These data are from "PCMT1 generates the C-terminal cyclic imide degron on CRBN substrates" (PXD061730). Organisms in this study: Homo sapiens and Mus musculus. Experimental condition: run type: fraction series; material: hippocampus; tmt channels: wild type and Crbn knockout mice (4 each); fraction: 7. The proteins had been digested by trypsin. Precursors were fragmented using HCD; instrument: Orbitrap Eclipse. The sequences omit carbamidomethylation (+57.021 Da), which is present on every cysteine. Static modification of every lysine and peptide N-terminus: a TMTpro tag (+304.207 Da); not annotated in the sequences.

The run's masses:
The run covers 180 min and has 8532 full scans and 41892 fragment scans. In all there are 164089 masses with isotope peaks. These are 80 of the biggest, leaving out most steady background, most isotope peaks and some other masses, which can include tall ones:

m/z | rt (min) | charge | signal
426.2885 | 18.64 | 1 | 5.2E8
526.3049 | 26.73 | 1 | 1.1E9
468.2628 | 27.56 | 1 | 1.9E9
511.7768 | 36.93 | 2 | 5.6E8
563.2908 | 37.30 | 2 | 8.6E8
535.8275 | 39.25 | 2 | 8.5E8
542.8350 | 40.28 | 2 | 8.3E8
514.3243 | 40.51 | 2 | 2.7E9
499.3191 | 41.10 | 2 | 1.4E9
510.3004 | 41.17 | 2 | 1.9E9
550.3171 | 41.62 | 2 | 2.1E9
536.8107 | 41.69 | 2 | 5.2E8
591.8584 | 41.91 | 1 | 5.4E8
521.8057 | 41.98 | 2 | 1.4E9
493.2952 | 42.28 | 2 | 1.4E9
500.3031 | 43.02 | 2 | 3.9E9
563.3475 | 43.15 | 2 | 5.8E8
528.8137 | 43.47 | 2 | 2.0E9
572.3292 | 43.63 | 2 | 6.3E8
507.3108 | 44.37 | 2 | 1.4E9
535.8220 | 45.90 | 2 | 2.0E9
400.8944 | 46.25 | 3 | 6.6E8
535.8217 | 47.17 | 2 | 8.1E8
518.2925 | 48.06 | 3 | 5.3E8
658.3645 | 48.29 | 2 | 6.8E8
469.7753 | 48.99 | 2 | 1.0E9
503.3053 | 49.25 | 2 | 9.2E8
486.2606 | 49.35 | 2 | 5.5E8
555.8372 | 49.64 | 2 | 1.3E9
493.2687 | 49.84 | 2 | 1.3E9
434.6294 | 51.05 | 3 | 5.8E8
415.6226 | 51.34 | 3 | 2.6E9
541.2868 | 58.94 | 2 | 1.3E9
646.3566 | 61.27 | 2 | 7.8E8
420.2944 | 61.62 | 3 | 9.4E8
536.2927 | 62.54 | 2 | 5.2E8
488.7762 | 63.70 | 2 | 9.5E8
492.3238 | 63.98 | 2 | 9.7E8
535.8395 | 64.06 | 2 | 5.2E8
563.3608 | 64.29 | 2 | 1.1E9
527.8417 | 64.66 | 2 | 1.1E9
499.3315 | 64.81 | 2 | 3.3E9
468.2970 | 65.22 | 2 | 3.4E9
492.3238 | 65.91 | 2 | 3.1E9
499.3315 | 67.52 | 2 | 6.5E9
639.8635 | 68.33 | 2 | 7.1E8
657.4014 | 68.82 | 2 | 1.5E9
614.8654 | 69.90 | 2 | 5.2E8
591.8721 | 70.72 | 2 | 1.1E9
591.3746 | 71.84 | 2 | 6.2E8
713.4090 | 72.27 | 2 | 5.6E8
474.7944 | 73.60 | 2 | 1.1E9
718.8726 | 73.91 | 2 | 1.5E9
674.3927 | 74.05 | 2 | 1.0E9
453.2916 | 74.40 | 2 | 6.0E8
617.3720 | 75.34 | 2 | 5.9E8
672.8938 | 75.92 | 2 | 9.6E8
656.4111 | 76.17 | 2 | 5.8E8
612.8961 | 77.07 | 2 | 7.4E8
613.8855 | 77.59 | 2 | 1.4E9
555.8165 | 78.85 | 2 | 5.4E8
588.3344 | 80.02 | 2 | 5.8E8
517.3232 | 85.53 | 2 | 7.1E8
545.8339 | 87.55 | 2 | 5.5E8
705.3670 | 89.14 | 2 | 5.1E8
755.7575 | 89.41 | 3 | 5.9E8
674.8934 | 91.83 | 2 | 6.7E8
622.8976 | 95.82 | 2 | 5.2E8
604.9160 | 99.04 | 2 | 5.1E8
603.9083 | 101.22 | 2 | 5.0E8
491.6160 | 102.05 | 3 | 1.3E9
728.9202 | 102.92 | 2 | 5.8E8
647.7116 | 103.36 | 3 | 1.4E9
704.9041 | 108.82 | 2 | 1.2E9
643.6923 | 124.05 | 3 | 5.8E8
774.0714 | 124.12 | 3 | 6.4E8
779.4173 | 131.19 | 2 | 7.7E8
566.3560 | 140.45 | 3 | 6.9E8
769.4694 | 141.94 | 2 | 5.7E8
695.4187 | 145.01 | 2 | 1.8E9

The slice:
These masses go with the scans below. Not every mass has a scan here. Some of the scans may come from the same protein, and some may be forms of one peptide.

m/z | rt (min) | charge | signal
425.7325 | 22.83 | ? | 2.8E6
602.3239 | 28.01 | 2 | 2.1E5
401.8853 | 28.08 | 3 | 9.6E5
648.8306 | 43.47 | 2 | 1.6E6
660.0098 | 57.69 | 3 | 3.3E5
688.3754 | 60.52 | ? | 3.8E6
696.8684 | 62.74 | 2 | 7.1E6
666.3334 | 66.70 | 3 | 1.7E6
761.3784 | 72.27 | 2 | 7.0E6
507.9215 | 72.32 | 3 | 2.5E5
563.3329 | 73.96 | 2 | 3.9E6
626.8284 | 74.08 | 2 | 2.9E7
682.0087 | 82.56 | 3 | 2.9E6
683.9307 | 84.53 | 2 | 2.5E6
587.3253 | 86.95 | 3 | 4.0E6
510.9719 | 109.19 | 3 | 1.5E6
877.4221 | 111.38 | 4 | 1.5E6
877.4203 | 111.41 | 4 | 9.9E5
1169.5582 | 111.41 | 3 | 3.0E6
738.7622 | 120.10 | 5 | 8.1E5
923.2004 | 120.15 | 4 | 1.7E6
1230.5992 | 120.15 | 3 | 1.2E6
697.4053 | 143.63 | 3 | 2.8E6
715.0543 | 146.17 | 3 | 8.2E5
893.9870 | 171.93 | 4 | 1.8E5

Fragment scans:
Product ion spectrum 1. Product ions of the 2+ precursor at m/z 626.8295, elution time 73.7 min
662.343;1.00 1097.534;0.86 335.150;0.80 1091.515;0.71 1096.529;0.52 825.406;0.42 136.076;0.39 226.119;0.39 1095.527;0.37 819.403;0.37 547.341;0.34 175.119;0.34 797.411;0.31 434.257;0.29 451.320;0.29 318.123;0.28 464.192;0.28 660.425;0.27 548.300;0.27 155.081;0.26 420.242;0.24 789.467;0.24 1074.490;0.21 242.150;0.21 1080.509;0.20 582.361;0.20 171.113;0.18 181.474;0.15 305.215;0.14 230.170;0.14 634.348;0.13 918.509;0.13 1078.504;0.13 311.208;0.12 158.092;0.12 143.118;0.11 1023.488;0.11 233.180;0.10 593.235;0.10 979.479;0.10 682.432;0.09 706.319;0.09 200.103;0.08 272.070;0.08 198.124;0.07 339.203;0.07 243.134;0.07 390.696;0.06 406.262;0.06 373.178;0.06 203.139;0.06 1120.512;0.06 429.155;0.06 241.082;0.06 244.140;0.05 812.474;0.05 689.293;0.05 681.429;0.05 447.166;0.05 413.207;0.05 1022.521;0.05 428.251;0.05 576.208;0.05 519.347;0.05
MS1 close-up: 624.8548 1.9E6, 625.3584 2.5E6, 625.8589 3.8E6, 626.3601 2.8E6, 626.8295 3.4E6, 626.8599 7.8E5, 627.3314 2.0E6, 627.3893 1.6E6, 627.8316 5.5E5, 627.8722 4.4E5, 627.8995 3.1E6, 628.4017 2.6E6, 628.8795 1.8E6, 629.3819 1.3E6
Proposed peptide: ELLEECR - high
Annotated peaks: 175.119 -> y1, 335.150 -> y2, 464.192 -> y3, 593.235 -> y4, 706.319 -> y5, 819.403 -> y6, 434.257 -> b1, 547.341 -> b2, 660.425 -> b3, 789.467 -> b4, 918.509 -> b5, 158.092 -> y1-NH3, 318.123 -> y2-NH3, 447.166 -> y3-NH3, 576.208 -> y4-NH3, 689.293 -> y5-NH3, 406.262 -> a1, 519.347 -> a2, 305.215 -> intact tag

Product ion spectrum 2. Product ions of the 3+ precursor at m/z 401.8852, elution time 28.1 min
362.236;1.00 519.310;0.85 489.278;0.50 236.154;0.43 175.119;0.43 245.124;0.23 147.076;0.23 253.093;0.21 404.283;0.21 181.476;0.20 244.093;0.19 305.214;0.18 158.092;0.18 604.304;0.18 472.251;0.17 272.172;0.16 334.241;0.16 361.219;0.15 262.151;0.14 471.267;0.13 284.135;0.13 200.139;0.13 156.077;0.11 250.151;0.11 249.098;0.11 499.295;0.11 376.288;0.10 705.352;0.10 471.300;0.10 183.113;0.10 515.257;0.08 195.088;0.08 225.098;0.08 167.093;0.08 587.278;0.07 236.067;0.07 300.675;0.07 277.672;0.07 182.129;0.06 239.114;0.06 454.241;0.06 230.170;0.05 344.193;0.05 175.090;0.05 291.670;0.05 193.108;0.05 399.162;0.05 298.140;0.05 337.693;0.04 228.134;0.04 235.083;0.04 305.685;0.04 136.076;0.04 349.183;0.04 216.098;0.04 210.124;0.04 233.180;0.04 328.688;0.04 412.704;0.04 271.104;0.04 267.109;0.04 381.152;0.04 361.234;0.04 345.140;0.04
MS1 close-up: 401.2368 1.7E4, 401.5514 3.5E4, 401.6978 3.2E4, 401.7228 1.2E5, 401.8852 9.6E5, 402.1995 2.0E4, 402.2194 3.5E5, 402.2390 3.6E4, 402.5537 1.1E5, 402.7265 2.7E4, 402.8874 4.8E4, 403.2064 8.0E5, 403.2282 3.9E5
Proposed peptide: GHTN[Deamidated]QVSR - high
Annotated peaks: 175.119 -> y1, 262.151 -> y2, 361.219 -> y3, 489.278 -> y4, 604.304 -> y5, 705.352 -> y6, 362.236 -> b1, 499.295 -> b2, 250.151 -> b2^2, 300.675 -> b3^2, 158.092 -> y1-NH3, 245.124 -> y2-NH3, 344.193 -> y3-NH3, 471.267 -> y4-H2O, 472.251 -> y4-NH3, 587.278 -> y5-NH3, 412.704 -> y7-H2O^2, 291.670 -> b3-H2O^2, 349.183 -> b4-H2O^2, 334.241 -> a1, 471.300 -> a2, 200.139 -> internal-QV-CO, 216.098 -> internal-N[Deamidated]Q-CO, 228.134 -> internal-QV, 239.114 -> internal-HT, 244.093 -> internal-N[Deamidated]Q, 345.140 -> internal-TN[Deamidated]Q, 305.214 -> intact tag

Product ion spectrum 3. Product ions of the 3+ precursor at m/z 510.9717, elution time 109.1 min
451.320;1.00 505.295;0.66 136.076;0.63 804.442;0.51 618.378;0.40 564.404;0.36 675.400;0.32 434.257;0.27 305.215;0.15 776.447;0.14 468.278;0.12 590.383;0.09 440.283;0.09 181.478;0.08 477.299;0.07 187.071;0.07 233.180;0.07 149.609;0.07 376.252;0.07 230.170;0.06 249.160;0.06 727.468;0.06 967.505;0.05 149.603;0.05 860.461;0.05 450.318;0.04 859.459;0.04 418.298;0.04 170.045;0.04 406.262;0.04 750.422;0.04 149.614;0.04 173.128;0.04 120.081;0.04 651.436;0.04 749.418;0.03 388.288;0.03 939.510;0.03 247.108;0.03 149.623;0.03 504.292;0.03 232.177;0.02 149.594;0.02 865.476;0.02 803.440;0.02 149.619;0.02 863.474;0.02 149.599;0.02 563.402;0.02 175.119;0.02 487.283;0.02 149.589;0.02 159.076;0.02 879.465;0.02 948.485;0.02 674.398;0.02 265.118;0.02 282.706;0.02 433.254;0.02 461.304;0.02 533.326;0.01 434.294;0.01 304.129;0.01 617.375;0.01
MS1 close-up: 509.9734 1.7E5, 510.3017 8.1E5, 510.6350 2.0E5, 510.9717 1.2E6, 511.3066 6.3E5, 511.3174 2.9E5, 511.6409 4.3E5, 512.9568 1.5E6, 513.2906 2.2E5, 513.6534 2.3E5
Proposed peptide: EALGEYLK - high
Annotated peaks: 451.320 -> y1, 564.404 -> y2, 282.706 -> y2^2, 727.468 -> y3, 434.257 -> b1, 505.295 -> b2, 618.378 -> b3, 675.400 -> b4, 804.442 -> b5, 967.505 -> b6, 434.294 -> y1-NH3, 487.283 -> b2-H2O, 406.262 -> a1, 477.299 -> a2, 590.383 -> a3, 776.447 -> a5, 939.510 -> a6, 159.076 -> internal-GE-CO, 187.071 -> internal-GE, 136.076 -> Imm-Y, 305.215 -> intact tag

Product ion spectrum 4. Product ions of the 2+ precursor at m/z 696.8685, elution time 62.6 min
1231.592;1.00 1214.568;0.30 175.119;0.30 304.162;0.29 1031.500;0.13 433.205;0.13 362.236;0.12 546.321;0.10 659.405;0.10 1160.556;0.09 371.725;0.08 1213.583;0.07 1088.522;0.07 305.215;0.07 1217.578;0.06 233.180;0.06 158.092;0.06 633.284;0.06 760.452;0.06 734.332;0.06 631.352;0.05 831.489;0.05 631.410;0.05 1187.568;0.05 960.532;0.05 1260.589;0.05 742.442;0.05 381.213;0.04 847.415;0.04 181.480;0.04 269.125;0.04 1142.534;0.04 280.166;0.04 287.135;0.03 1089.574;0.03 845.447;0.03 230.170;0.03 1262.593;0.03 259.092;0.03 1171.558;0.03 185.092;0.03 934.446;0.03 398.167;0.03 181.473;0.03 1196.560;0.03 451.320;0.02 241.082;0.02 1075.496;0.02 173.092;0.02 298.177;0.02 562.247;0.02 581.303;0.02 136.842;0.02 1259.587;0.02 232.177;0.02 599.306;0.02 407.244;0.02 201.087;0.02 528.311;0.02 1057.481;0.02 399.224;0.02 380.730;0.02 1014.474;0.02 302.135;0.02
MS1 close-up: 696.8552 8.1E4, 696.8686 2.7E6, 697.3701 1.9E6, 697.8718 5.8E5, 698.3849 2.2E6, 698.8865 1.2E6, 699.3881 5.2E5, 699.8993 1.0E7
Proposed peptide: GPSLTAEEER - high
Annotated peaks: 175.119 -> y1, 304.162 -> y2, 433.205 -> y3, 562.247 -> y4, 633.284 -> y5, 734.332 -> y6, 847.415 -> y7, 934.446 -> y8, 1031.500 -> y9, 362.236 -> b1, 546.321 -> b3, 659.405 -> b4, 760.452 -> b5, 831.489 -> b6, 960.532 -> b7, 1089.574 -> b8, 158.092 -> y1-NH3, 287.135 -> y2-NH3, 1014.474 -> y9-NH3, 528.311 -> b3-H2O, 742.442 -> b5-H2O, 631.410 -> a4, 280.166 -> internal-PSL-H2O, 298.177 -> internal-PSL, 302.135 -> internal-TAE, 399.224 -> internal-PSLT, 599.306 -> internal-PSLTAE, 305.215 -> intact tag

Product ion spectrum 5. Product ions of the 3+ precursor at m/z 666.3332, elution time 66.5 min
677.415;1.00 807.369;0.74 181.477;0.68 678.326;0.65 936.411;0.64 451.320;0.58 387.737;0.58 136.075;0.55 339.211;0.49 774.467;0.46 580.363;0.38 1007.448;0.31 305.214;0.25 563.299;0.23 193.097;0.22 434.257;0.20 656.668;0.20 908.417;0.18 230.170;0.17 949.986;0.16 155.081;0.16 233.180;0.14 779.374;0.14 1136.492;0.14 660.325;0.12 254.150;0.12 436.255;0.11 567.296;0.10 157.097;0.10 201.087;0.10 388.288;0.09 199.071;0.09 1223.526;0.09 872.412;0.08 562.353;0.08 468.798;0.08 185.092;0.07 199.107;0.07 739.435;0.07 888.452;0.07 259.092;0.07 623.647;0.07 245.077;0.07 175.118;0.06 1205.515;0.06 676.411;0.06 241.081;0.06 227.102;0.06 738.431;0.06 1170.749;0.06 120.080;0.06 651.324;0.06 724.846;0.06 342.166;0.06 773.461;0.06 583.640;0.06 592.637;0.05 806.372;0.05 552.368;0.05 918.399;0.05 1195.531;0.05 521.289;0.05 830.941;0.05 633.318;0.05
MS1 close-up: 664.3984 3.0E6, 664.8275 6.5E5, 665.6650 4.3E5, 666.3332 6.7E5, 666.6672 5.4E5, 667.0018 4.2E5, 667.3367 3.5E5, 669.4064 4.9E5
Proposed peptide: EEDEEAESPPEK - high
Annotated peaks: 451.320 -> y1, 580.363 -> y2, 677.415 -> y3, 339.211 -> y3^2, 774.467 -> y4, 387.737 -> y4^2, 434.257 -> b1, 563.299 -> b2, 678.326 -> b3, 807.369 -> b4, 936.411 -> b5, 1007.448 -> b6, 1136.492 -> b7, 1223.526 -> b8, 562.353 -> y2-H2O, 651.324 -> y9-H2O^2, 918.399 -> b5-H2O, 1205.515 -> b8-H2O, 779.374 -> a4, 908.417 -> a5, 1195.531 -> a8, 157.097 -> internal-SP-CO, 185.092 -> internal-SP, 199.107 -> internal-PE-CO, 201.087 -> internal-EA, 227.102 -> internal-PE, 241.081 -> internal-EE-H2O, 245.077 -> internal-ED, 259.092 -> internal-EE, 305.214 -> intact tag

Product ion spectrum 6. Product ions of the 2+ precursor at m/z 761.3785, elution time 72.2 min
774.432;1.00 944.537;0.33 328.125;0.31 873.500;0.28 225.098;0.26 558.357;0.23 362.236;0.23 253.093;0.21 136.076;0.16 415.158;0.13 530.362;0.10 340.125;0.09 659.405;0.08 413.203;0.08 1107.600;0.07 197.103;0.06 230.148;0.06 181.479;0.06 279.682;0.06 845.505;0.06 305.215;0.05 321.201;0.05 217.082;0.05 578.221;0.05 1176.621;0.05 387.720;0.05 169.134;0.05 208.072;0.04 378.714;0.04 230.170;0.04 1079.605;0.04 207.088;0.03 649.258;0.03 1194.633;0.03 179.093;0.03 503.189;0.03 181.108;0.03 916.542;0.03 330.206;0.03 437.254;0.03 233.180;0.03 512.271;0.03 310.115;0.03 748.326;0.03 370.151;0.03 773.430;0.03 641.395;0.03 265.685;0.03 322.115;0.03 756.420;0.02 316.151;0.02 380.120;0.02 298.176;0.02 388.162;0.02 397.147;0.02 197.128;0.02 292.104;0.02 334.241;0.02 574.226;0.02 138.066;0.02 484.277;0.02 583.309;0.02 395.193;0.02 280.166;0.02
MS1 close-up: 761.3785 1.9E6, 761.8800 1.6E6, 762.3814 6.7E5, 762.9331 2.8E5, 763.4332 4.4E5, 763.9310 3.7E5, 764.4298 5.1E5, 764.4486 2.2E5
Proposed peptide: GPVTDVAYSHDG - high
Annotated peaks: 328.125 -> y3, 415.158 -> y4, 578.221 -> y5, 649.258 -> y6, 748.326 -> y7, 362.236 -> b1, 558.357 -> b3, 659.405 -> b4, 774.432 -> b5, 873.500 -> b6, 944.537 -> b7, 1107.600 -> b8, 1194.633 -> b9, 310.115 -> y3-H2O, 397.147 -> y4-H2O, 641.395 -> b4-H2O, 756.420 -> b5-H2O, 1176.621 -> b9-H2O, 334.241 -> a1, 530.362 -> a3, 845.505 -> a6, 916.542 -> a7, 1079.605 -> a8, 169.134 -> internal-PV-CO, 197.103 -> internal-SH-CO, 197.128 -> internal-PV, 207.088 -> internal-SH-H2O, 217.082 -> internal-TD, 225.098 -> internal-SH, 253.093 -> internal-HD, 280.166 -> internal-PVT-H2O, 298.176 -> internal-PVT, 316.151 -> internal-VTD, 322.115 -> internal-SHD-H2O, 340.125 -> internal-SHD, 370.151 -> internal-YSH-H2O, 388.162 -> internal-YSH, 413.203 -> internal-PVTD, 503.189 -> internal-YSHD, 512.271 -> internal-PVTDV, 583.309 -> internal-PVTDVA, 136.076 -> Imm-Y, 305.215 -> intact tag

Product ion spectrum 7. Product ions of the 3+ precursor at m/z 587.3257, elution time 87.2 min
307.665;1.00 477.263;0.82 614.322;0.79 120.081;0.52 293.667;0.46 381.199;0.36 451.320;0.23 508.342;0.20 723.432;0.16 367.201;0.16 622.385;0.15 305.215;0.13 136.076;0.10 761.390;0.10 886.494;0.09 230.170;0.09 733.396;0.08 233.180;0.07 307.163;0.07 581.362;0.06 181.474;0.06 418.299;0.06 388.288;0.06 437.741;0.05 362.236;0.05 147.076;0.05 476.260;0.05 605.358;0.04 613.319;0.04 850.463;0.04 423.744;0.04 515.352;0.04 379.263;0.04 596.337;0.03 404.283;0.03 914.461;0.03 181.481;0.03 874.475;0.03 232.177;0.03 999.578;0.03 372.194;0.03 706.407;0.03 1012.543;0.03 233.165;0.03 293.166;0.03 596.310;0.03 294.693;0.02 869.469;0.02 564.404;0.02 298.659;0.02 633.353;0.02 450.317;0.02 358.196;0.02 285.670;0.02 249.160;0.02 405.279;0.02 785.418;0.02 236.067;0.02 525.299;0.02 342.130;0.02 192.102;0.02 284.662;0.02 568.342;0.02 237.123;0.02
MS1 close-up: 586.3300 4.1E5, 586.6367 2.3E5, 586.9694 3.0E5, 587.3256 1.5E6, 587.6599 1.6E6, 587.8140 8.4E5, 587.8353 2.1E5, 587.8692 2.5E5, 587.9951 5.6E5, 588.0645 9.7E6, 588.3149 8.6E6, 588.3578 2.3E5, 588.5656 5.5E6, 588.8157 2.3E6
Proposed peptide: GDHFLYTNGK - high
Annotated peaks: 451.320 -> y1, 508.342 -> y2, 622.385 -> y3, 723.432 -> y4, 886.494 -> y5, 999.578 -> y6, 362.236 -> b1, 477.263 -> b2, 614.322 -> b3, 307.665 -> b3^2, 761.390 -> b4, 381.199 -> b4^2, 874.475 -> b5, 437.741 -> b5^2, 605.358 -> y3-NH3, 706.407 -> y4-NH3, 869.469 -> y5-NH3, 633.353 -> y8-H2O^2, 596.310 -> b3-H2O, 298.659 -> b3-H2O^2, 372.194 -> b4-H2O^2, 733.396 -> a4, 120.081 -> Imm-F, 136.076 -> Imm-Y, 305.215 -> intact tag

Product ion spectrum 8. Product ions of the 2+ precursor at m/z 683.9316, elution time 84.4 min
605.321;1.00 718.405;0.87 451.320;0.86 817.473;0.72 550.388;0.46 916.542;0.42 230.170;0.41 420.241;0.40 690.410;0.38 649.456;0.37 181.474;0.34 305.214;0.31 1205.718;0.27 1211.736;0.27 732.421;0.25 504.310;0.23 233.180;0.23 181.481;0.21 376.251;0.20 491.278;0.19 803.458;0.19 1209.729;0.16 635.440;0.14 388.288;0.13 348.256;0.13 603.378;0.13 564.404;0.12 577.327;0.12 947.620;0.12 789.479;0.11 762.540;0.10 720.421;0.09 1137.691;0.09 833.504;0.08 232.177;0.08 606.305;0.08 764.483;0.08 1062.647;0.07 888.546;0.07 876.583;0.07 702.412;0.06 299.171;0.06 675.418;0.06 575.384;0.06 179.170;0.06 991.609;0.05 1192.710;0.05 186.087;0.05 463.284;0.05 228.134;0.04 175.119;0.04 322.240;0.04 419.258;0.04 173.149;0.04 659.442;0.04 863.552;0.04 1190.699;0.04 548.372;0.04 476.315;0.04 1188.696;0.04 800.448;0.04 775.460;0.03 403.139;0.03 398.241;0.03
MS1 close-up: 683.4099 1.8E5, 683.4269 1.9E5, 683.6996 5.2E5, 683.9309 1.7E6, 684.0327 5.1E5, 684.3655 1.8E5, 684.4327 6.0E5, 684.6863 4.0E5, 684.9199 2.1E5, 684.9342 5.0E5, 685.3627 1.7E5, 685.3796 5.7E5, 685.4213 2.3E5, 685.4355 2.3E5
Proposed peptide: DANIVVK - high
Annotated peaks: 451.320 -> y1, 550.388 -> y2, 649.456 -> y3, 762.540 -> y4, 876.583 -> y5, 947.620 -> y6, 420.241 -> b1, 491.278 -> b2, 605.321 -> b3, 718.405 -> b4, 817.473 -> b5, 916.542 -> b6, 800.448 -> b5-NH3, 463.284 -> a2, 577.327 -> a3, 690.410 -> a4, 789.479 -> a5, 888.546 -> a6, 675.418 -> precursor-NH3^2, 186.087 -> internal-AN, 228.134 -> internal-NI, 299.171 -> internal-ANI, 398.241 -> internal-ANIV, 305.214 -> intact tag

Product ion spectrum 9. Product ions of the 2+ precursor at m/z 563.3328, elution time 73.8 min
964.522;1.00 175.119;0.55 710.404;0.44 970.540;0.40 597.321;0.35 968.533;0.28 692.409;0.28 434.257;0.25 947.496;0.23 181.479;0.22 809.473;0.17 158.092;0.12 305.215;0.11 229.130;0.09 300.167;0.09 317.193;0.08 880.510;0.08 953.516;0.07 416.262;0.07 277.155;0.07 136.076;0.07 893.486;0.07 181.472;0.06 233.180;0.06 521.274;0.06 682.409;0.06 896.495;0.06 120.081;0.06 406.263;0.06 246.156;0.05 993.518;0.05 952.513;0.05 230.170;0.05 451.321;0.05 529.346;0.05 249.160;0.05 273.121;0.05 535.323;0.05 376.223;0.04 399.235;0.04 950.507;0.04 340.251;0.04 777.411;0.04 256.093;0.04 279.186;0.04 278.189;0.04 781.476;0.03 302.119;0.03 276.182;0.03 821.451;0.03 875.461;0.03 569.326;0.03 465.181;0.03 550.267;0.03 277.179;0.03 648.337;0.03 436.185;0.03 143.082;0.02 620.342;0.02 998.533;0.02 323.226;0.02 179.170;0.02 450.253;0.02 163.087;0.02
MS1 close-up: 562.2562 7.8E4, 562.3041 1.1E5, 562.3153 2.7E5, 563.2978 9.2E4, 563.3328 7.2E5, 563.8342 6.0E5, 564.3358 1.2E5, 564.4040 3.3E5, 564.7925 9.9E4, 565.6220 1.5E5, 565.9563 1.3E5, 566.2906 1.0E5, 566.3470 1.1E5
Proposed peptide: EYLVAAR - high
Annotated peaks: 175.119 -> y1, 246.156 -> y2, 317.193 -> y3, 416.262 -> y4, 529.346 -> y5, 692.409 -> y6, 434.257 -> b1, 597.321 -> b2, 710.404 -> b3, 809.473 -> b4, 880.510 -> b5, 158.092 -> y1-NH3, 229.130 -> y2-NH3, 300.167 -> y3-NH3, 399.235 -> y4-NH3, 406.263 -> a1, 569.326 -> a2, 682.409 -> a3, 781.476 -> a4, 143.082 -> internal-AA, 249.160 -> internal-YL-CO, 277.155 -> internal-YL, 376.223 -> internal-YLV, 136.076 -> Imm-Y, 305.215 -> intact tag

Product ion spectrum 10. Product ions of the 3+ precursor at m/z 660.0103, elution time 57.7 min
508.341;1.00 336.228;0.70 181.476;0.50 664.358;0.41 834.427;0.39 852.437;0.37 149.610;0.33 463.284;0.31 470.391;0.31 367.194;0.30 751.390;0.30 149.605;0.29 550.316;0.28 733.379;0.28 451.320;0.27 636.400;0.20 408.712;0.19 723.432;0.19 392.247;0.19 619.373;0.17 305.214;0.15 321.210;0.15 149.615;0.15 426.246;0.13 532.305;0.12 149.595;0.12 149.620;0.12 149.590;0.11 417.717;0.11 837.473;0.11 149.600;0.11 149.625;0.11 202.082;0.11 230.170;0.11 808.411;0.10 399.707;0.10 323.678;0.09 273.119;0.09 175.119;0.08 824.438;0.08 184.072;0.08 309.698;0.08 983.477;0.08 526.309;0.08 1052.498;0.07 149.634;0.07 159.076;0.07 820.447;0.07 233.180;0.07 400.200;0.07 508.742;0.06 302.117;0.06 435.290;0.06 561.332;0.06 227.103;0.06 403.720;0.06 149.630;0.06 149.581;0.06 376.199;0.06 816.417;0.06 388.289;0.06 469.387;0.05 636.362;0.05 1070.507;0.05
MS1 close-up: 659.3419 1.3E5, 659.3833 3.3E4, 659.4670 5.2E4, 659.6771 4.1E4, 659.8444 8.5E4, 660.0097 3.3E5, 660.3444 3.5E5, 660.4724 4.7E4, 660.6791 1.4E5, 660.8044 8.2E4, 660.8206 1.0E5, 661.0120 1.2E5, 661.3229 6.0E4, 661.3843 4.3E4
Proposed peptide: SASNSTMSANSQGK - high
Annotated peaks: 451.320 -> y1, 508.341 -> y2, 636.400 -> y3, 723.432 -> y4, 837.473 -> y5, 392.247 -> b1, 463.284 -> b2, 550.316 -> b3, 664.358 -> b4, 751.390 -> b5, 852.437 -> b6, 983.477 -> b7, 1070.507 -> b8, 619.373 -> y3-NH3, 820.447 -> y5-NH3, 532.305 -> b3-H2O, 733.379 -> b5-H2O, 834.427 -> b6-H2O, 1052.498 -> b8-H2O, 435.290 -> a2, 636.362 -> a4, 824.438 -> a6, 159.076 -> internal-AS, 184.072 -> internal-SN-H2O, 202.082 -> internal-SN, 273.119 -> internal-ASN, 305.214 -> intact tag

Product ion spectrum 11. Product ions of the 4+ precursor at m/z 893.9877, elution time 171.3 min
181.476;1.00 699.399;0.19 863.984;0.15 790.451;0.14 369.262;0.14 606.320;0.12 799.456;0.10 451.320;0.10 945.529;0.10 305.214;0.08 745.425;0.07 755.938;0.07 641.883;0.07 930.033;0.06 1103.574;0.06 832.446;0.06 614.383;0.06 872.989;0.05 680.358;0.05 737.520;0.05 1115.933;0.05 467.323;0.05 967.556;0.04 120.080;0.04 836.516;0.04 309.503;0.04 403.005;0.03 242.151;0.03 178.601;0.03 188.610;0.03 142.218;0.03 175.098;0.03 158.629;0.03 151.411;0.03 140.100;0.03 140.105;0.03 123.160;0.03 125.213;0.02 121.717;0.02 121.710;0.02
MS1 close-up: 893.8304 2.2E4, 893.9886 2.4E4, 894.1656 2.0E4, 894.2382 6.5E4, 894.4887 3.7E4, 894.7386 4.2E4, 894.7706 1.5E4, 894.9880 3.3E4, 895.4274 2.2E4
Proposed peptide: KPVEGYDISFLITNFHTEQMYK - high
Annotated peaks: 451.320 -> y1, 614.383 -> y2, 745.425 -> y3, 1103.574 -> y6, 737.520 -> b1, 369.262 -> b1^2, 467.323 -> b3^2, 641.883 -> b6^2, 699.399 -> b7^2, 755.938 -> b8^2, 799.456 -> b9^2, 872.989 -> b10^2, 790.451 -> b9-H2O^2, 863.984 -> b10-H2O^2, 120.080 -> Imm-F, 305.214 -> intact tag
Probably co-isolated: NGQVELHEFLQLMSAVQK (3+, m/z 893.83): 832.446 -> b5, 836.516 -> y5, 945.529 -> b6, 967.556 -> y6

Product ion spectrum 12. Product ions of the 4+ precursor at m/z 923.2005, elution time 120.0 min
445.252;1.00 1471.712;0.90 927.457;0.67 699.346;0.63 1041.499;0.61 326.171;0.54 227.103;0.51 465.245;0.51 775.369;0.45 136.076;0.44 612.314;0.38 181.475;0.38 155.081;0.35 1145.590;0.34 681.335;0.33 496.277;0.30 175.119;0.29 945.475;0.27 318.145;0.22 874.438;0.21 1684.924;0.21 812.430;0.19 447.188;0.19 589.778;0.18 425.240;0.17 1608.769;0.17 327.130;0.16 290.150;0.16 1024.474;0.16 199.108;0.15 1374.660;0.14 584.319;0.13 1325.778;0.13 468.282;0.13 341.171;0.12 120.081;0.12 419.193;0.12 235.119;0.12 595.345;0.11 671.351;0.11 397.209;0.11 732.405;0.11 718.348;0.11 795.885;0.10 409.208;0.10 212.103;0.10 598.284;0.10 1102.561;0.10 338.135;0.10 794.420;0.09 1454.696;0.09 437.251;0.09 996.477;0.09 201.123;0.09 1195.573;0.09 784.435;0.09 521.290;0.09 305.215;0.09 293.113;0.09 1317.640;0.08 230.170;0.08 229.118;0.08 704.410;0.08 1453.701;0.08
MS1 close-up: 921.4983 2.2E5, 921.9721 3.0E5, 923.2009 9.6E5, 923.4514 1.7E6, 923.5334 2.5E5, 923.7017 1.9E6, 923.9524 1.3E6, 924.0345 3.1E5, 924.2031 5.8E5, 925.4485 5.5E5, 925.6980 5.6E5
Proposed peptide: CFSIDNPGYEPEVVAVHPGGDTVAVGGTDGNVR - high
Annotated peaks: 175.119 -> y1, 445.252 -> y4, 718.348 -> y7, 775.369 -> y8, 874.438 -> y9, 945.475 -> y10, 1145.590 -> y12, 1317.640 -> y14, 1374.660 -> y15, 1471.712 -> y16, 1608.769 -> y17, 465.245 -> b1, 612.314 -> b2, 699.346 -> b3, 812.430 -> b4, 927.457 -> b5, 1041.499 -> b6, 1195.573 -> b8, 1453.701 -> y16-H2O, 1454.696 -> y16-NH3, 795.885 -> y17-H2O^2, 681.335 -> b3-H2O, 794.420 -> b4-H2O, 1024.474 -> b6-NH3, 437.251 -> a1, 584.319 -> a2, 671.351 -> a3, 784.435 -> a4, 155.081 -> internal-PG, 199.108 -> internal-EP-CO, 201.123 -> internal-SI, 212.103 -> internal-NP, 227.103 -> internal-EP, 229.118 -> internal-ID, 235.119 -> internal-HP, 293.113 -> internal-YE, 318.145 -> internal-PGY, 326.171 -> internal-PEV, 327.130 -> internal-DNP, 425.240 -> internal-PEVV, 447.188 -> internal-PGYE, 496.277 -> internal-PEVVA, 595.345 -> internal-PEVVAV, 120.081 -> Imm-F, 136.076 -> Imm-Y, 305.215 -> intact tag

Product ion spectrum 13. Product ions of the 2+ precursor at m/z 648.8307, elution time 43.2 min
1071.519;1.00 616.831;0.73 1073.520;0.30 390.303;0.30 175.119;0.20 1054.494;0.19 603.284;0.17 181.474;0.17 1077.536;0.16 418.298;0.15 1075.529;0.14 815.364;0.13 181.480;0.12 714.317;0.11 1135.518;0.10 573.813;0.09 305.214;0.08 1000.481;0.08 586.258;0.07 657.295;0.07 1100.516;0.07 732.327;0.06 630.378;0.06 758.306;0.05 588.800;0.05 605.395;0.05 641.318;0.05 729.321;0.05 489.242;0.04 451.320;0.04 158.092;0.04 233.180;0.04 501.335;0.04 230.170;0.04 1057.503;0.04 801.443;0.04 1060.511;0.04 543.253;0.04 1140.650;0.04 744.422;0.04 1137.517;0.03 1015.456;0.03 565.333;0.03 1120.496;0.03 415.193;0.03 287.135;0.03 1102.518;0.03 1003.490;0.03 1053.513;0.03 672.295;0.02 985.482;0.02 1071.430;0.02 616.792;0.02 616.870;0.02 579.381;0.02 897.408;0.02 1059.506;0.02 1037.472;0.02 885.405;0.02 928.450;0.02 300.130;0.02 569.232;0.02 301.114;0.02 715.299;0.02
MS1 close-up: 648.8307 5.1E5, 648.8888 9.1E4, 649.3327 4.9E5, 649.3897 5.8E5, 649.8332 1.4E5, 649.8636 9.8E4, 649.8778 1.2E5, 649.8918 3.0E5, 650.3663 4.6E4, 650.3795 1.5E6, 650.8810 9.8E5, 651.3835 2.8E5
Proposed peptide: IM[Oxidation]ENGQER - high
Annotated peaks: 175.119 -> y1, 489.242 -> y4, 603.284 -> y5, 732.327 -> y6, 418.298 -> b1, 565.333 -> b2, 158.092 -> y1-NH3, 287.135 -> y2-NH3, 415.193 -> y3-NH3, 586.258 -> y5-NH3, 714.317 -> y6-H2O, 715.299 -> y6-NH3, 815.364 -> y7-CH4SO, 501.335 -> b2-CH4SO, 630.378 -> b3-CH4SO, 744.422 -> b4-CH4SO, 801.443 -> b5-CH4SO, 390.303 -> a1, 616.831 -> precursor-CH4SO^2, 300.130 -> internal-NGQ, 301.114 -> internal-ENG, 305.214 -> intact tag

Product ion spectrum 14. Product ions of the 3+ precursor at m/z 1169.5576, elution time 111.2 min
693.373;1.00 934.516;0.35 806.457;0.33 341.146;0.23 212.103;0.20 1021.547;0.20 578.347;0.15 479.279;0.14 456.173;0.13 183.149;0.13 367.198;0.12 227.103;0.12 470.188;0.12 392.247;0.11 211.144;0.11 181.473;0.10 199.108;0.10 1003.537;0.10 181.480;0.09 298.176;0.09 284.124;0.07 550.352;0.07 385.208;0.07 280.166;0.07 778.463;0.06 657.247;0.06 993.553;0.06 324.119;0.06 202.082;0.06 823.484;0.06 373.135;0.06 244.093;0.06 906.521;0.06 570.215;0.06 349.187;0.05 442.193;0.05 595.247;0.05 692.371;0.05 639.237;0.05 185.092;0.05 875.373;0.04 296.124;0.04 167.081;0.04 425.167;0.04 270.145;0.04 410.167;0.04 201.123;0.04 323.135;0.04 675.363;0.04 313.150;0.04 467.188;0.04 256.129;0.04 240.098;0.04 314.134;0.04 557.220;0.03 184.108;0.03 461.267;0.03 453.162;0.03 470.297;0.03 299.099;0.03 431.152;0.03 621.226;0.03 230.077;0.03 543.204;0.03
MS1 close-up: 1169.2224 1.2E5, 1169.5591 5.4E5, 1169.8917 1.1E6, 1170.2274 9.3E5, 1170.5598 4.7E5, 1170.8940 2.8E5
Proposed peptide: SSVDIQSPEGGDNSVPLSSIEQTPNEESSNV - fairly high
Annotated peaks: 875.373 -> y8, 392.247 -> b1, 479.279 -> b2, 578.347 -> b3, 693.373 -> b4, 806.457 -> b5, 934.516 -> b6, 1021.547 -> b7, 461.267 -> b2-H2O, 675.363 -> b4-H2O, 1003.537 -> b7-H2O, 550.352 -> a3, 778.463 -> a5, 906.521 -> a6, 993.553 -> a7, 167.081 -> internal-SP-H2O, 183.149 -> internal-PL-CO, 184.108 -> internal-PN-CO, 185.092 -> internal-SP, 199.108 -> internal-TP, 201.123 -> internal-LS, 202.082 -> internal-NS, 211.144 -> internal-PL, 212.103 -> internal-PN, 227.103 -> internal-PE, 230.077 -> internal-DN, 244.093 -> internal-NE, 280.166 -> internal-PLS-H2O, 284.124 -> internal-PEG, 296.124 -> internal-SPE-H2O, 298.176 -> internal-PLS, 313.150 -> internal-QSP, 314.134 -> internal-SPE, 323.135 -> internal-PNE-H2O, 341.146 -> internal-PNE, 373.135 -> internal-NEE, 385.208 -> internal-PLSS, 442.193 -> internal-QSPE, 456.173 -> internal-PEGGD, 470.188 -> internal-PNEE, 557.220 -> internal-PNEES, 570.215 -> internal-PEGGDN

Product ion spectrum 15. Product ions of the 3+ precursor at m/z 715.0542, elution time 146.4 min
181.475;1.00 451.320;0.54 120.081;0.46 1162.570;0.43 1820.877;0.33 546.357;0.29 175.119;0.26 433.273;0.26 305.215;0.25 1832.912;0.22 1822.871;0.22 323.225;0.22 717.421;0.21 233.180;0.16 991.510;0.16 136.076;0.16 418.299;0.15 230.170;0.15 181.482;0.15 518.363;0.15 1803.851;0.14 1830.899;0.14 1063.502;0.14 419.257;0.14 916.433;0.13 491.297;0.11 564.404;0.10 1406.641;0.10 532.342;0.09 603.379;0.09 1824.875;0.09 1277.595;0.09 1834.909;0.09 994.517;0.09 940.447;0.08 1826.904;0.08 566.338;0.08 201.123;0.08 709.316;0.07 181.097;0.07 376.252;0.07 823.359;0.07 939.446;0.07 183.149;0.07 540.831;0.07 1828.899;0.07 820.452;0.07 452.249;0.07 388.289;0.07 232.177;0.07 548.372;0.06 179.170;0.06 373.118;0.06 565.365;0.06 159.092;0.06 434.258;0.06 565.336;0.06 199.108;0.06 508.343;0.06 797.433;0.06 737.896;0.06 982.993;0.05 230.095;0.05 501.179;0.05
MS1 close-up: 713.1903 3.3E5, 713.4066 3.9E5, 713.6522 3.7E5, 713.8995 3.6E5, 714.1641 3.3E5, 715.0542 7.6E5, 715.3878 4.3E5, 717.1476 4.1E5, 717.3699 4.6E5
Proposed peptide: KEDVFSCFSFLR - high
Annotated peaks: 175.119 -> y1, 916.433 -> y7, 1063.502 -> y8, 1162.570 -> y9, 1277.595 -> y10, 1406.641 -> y11, 491.297 -> b3^2, 540.831 -> b4^2, 737.896 -> b7^2, 120.081 -> Imm-F, 305.215 -> intact tag

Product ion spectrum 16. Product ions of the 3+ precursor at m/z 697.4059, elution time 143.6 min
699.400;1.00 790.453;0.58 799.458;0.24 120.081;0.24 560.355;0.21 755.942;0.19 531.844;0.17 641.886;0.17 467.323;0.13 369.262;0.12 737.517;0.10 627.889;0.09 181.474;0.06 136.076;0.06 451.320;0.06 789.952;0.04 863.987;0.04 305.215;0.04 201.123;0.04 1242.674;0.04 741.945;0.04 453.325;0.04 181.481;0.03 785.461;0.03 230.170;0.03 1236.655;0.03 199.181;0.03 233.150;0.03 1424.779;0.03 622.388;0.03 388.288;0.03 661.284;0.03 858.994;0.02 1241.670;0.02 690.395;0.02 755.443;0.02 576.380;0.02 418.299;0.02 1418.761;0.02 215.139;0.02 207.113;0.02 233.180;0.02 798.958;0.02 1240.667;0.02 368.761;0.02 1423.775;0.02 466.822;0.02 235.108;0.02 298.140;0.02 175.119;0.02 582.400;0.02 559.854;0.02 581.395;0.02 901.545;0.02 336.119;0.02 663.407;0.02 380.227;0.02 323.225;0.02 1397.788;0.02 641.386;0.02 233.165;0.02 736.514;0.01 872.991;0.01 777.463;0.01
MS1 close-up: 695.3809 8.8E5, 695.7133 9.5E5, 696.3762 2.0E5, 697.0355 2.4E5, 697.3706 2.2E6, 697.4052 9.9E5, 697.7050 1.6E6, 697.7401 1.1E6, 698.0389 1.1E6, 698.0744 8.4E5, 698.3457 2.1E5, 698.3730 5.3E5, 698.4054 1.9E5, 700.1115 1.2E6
Against scan 11, the neutral mass is about 1482.73 Da lighter. The peaks in common include that scan's b1, b1^2, b3^2, b6^2, b7^2, b8^2, b9^2 and b10^2.
Proposed peptide: KPVEGYDISFLIT - high
Annotated peaks: 233.150 -> y2, 737.517 -> b1, 369.262 -> b1^2, 467.323 -> b3^2, 531.844 -> b4^2, 560.355 -> b5^2, 641.886 -> b6^2, 1397.788 -> b7, 699.400 -> b7^2, 755.942 -> b8^2, 799.458 -> b9^2, 872.991 -> b10^2, 215.139 -> y2-H2O, 690.395 -> b7-H2O^2, 790.453 -> b9-H2O^2, 863.987 -> b10-H2O^2, 201.123 -> internal-IS, 207.113 -> internal-SF-CO, 235.108 -> internal-SF, 336.119 -> internal-GYD, 661.284 -> internal-PVEGYD, 120.081 -> Imm-F, 136.076 -> Imm-Y, 305.215 -> intact tag

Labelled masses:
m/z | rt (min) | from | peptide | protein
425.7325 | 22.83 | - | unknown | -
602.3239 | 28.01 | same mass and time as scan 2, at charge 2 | GHTN[Deamidated]QVSR | Wdr1
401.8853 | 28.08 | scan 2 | GHTN[Deamidated]QVSR | Wdr1
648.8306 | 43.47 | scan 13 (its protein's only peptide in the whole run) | IM[Oxidation]ENGQER | Dnajb2 (rests on one peptide)
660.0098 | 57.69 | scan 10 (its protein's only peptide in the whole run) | SASNSTMSANSQGK | Ccdc74a (rests on one peptide)
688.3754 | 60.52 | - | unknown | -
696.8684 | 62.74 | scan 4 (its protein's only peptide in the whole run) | GPSLTAEEER | Trpc3 (rests on one peptide)
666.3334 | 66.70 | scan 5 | EEDEEAESPPEK | Nucks1
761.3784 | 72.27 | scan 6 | GPVTDVAYSHDG | Wdr1
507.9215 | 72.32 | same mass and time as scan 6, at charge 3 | GPVTDVAYSHDG | Wdr1
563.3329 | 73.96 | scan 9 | EYLVAAR | Gnpat
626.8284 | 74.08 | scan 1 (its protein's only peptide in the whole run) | ELLEECR | Noct (rests on one peptide)
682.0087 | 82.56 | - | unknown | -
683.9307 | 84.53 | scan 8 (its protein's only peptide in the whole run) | DANIVVK | Lrif1 (rests on one peptide)
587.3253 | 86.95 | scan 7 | GDHFLYTNGK | Wdr1
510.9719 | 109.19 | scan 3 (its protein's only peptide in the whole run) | EALGEYLK | Ahsa2 (rests on one peptide)
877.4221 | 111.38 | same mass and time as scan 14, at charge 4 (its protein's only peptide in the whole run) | SSVDIQSPEGGDNSVPLSSIEQTPNEESSNV | Gypa (rests on one peptide)
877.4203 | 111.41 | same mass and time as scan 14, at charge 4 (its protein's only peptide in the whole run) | SSVDIQSPEGGDNSVPLSSIEQTPNEESSNV | Gypa (rests on one peptide)
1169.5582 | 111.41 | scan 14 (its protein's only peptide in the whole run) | SSVDIQSPEGGDNSVPLSSIEQTPNEESSNV | Gypa (rests on one peptide)
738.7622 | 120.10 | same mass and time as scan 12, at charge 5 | CFSIDNPGYEPEVVAVHPGGDTVAVGGTDGNVR | Wdr1
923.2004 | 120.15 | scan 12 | CFSIDNPGYEPEVVAVHPGGDTVAVGGTDGNVR | Wdr1
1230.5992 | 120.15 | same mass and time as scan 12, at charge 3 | CFSIDNPGYEPEVVAVHPGGDTVAVGGTDGNVR | Wdr1
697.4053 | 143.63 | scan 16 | KPVEGYDISFLIT | Arpc4
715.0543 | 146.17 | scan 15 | KEDVFSCFSFLR | Gnpat
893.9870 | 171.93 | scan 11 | KPVEGYDISFLITNFHTEQMYK | Arpc4

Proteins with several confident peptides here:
- Scans 2, 6, 7 and 12: 4 peptides of WD repeat-containing protein 1 (Wdr1, O88342). These scans cover residues 29-38, 363-370, 438-470 and 490-501 of its 606 residues.
- Scans 9 and 15: 2 peptides of Dihydroxyacetone phosphate acyltransferase (Gnpat, P98192). These scans cover residues 506-517 and 597-603 of its 678 residues.
- Scans 11 and 16: 2 peptides of Actin-related protein 2/3 complex subunit 4 (Arpc4, P59999). These scans cover residues 107-128 of its 168 residues.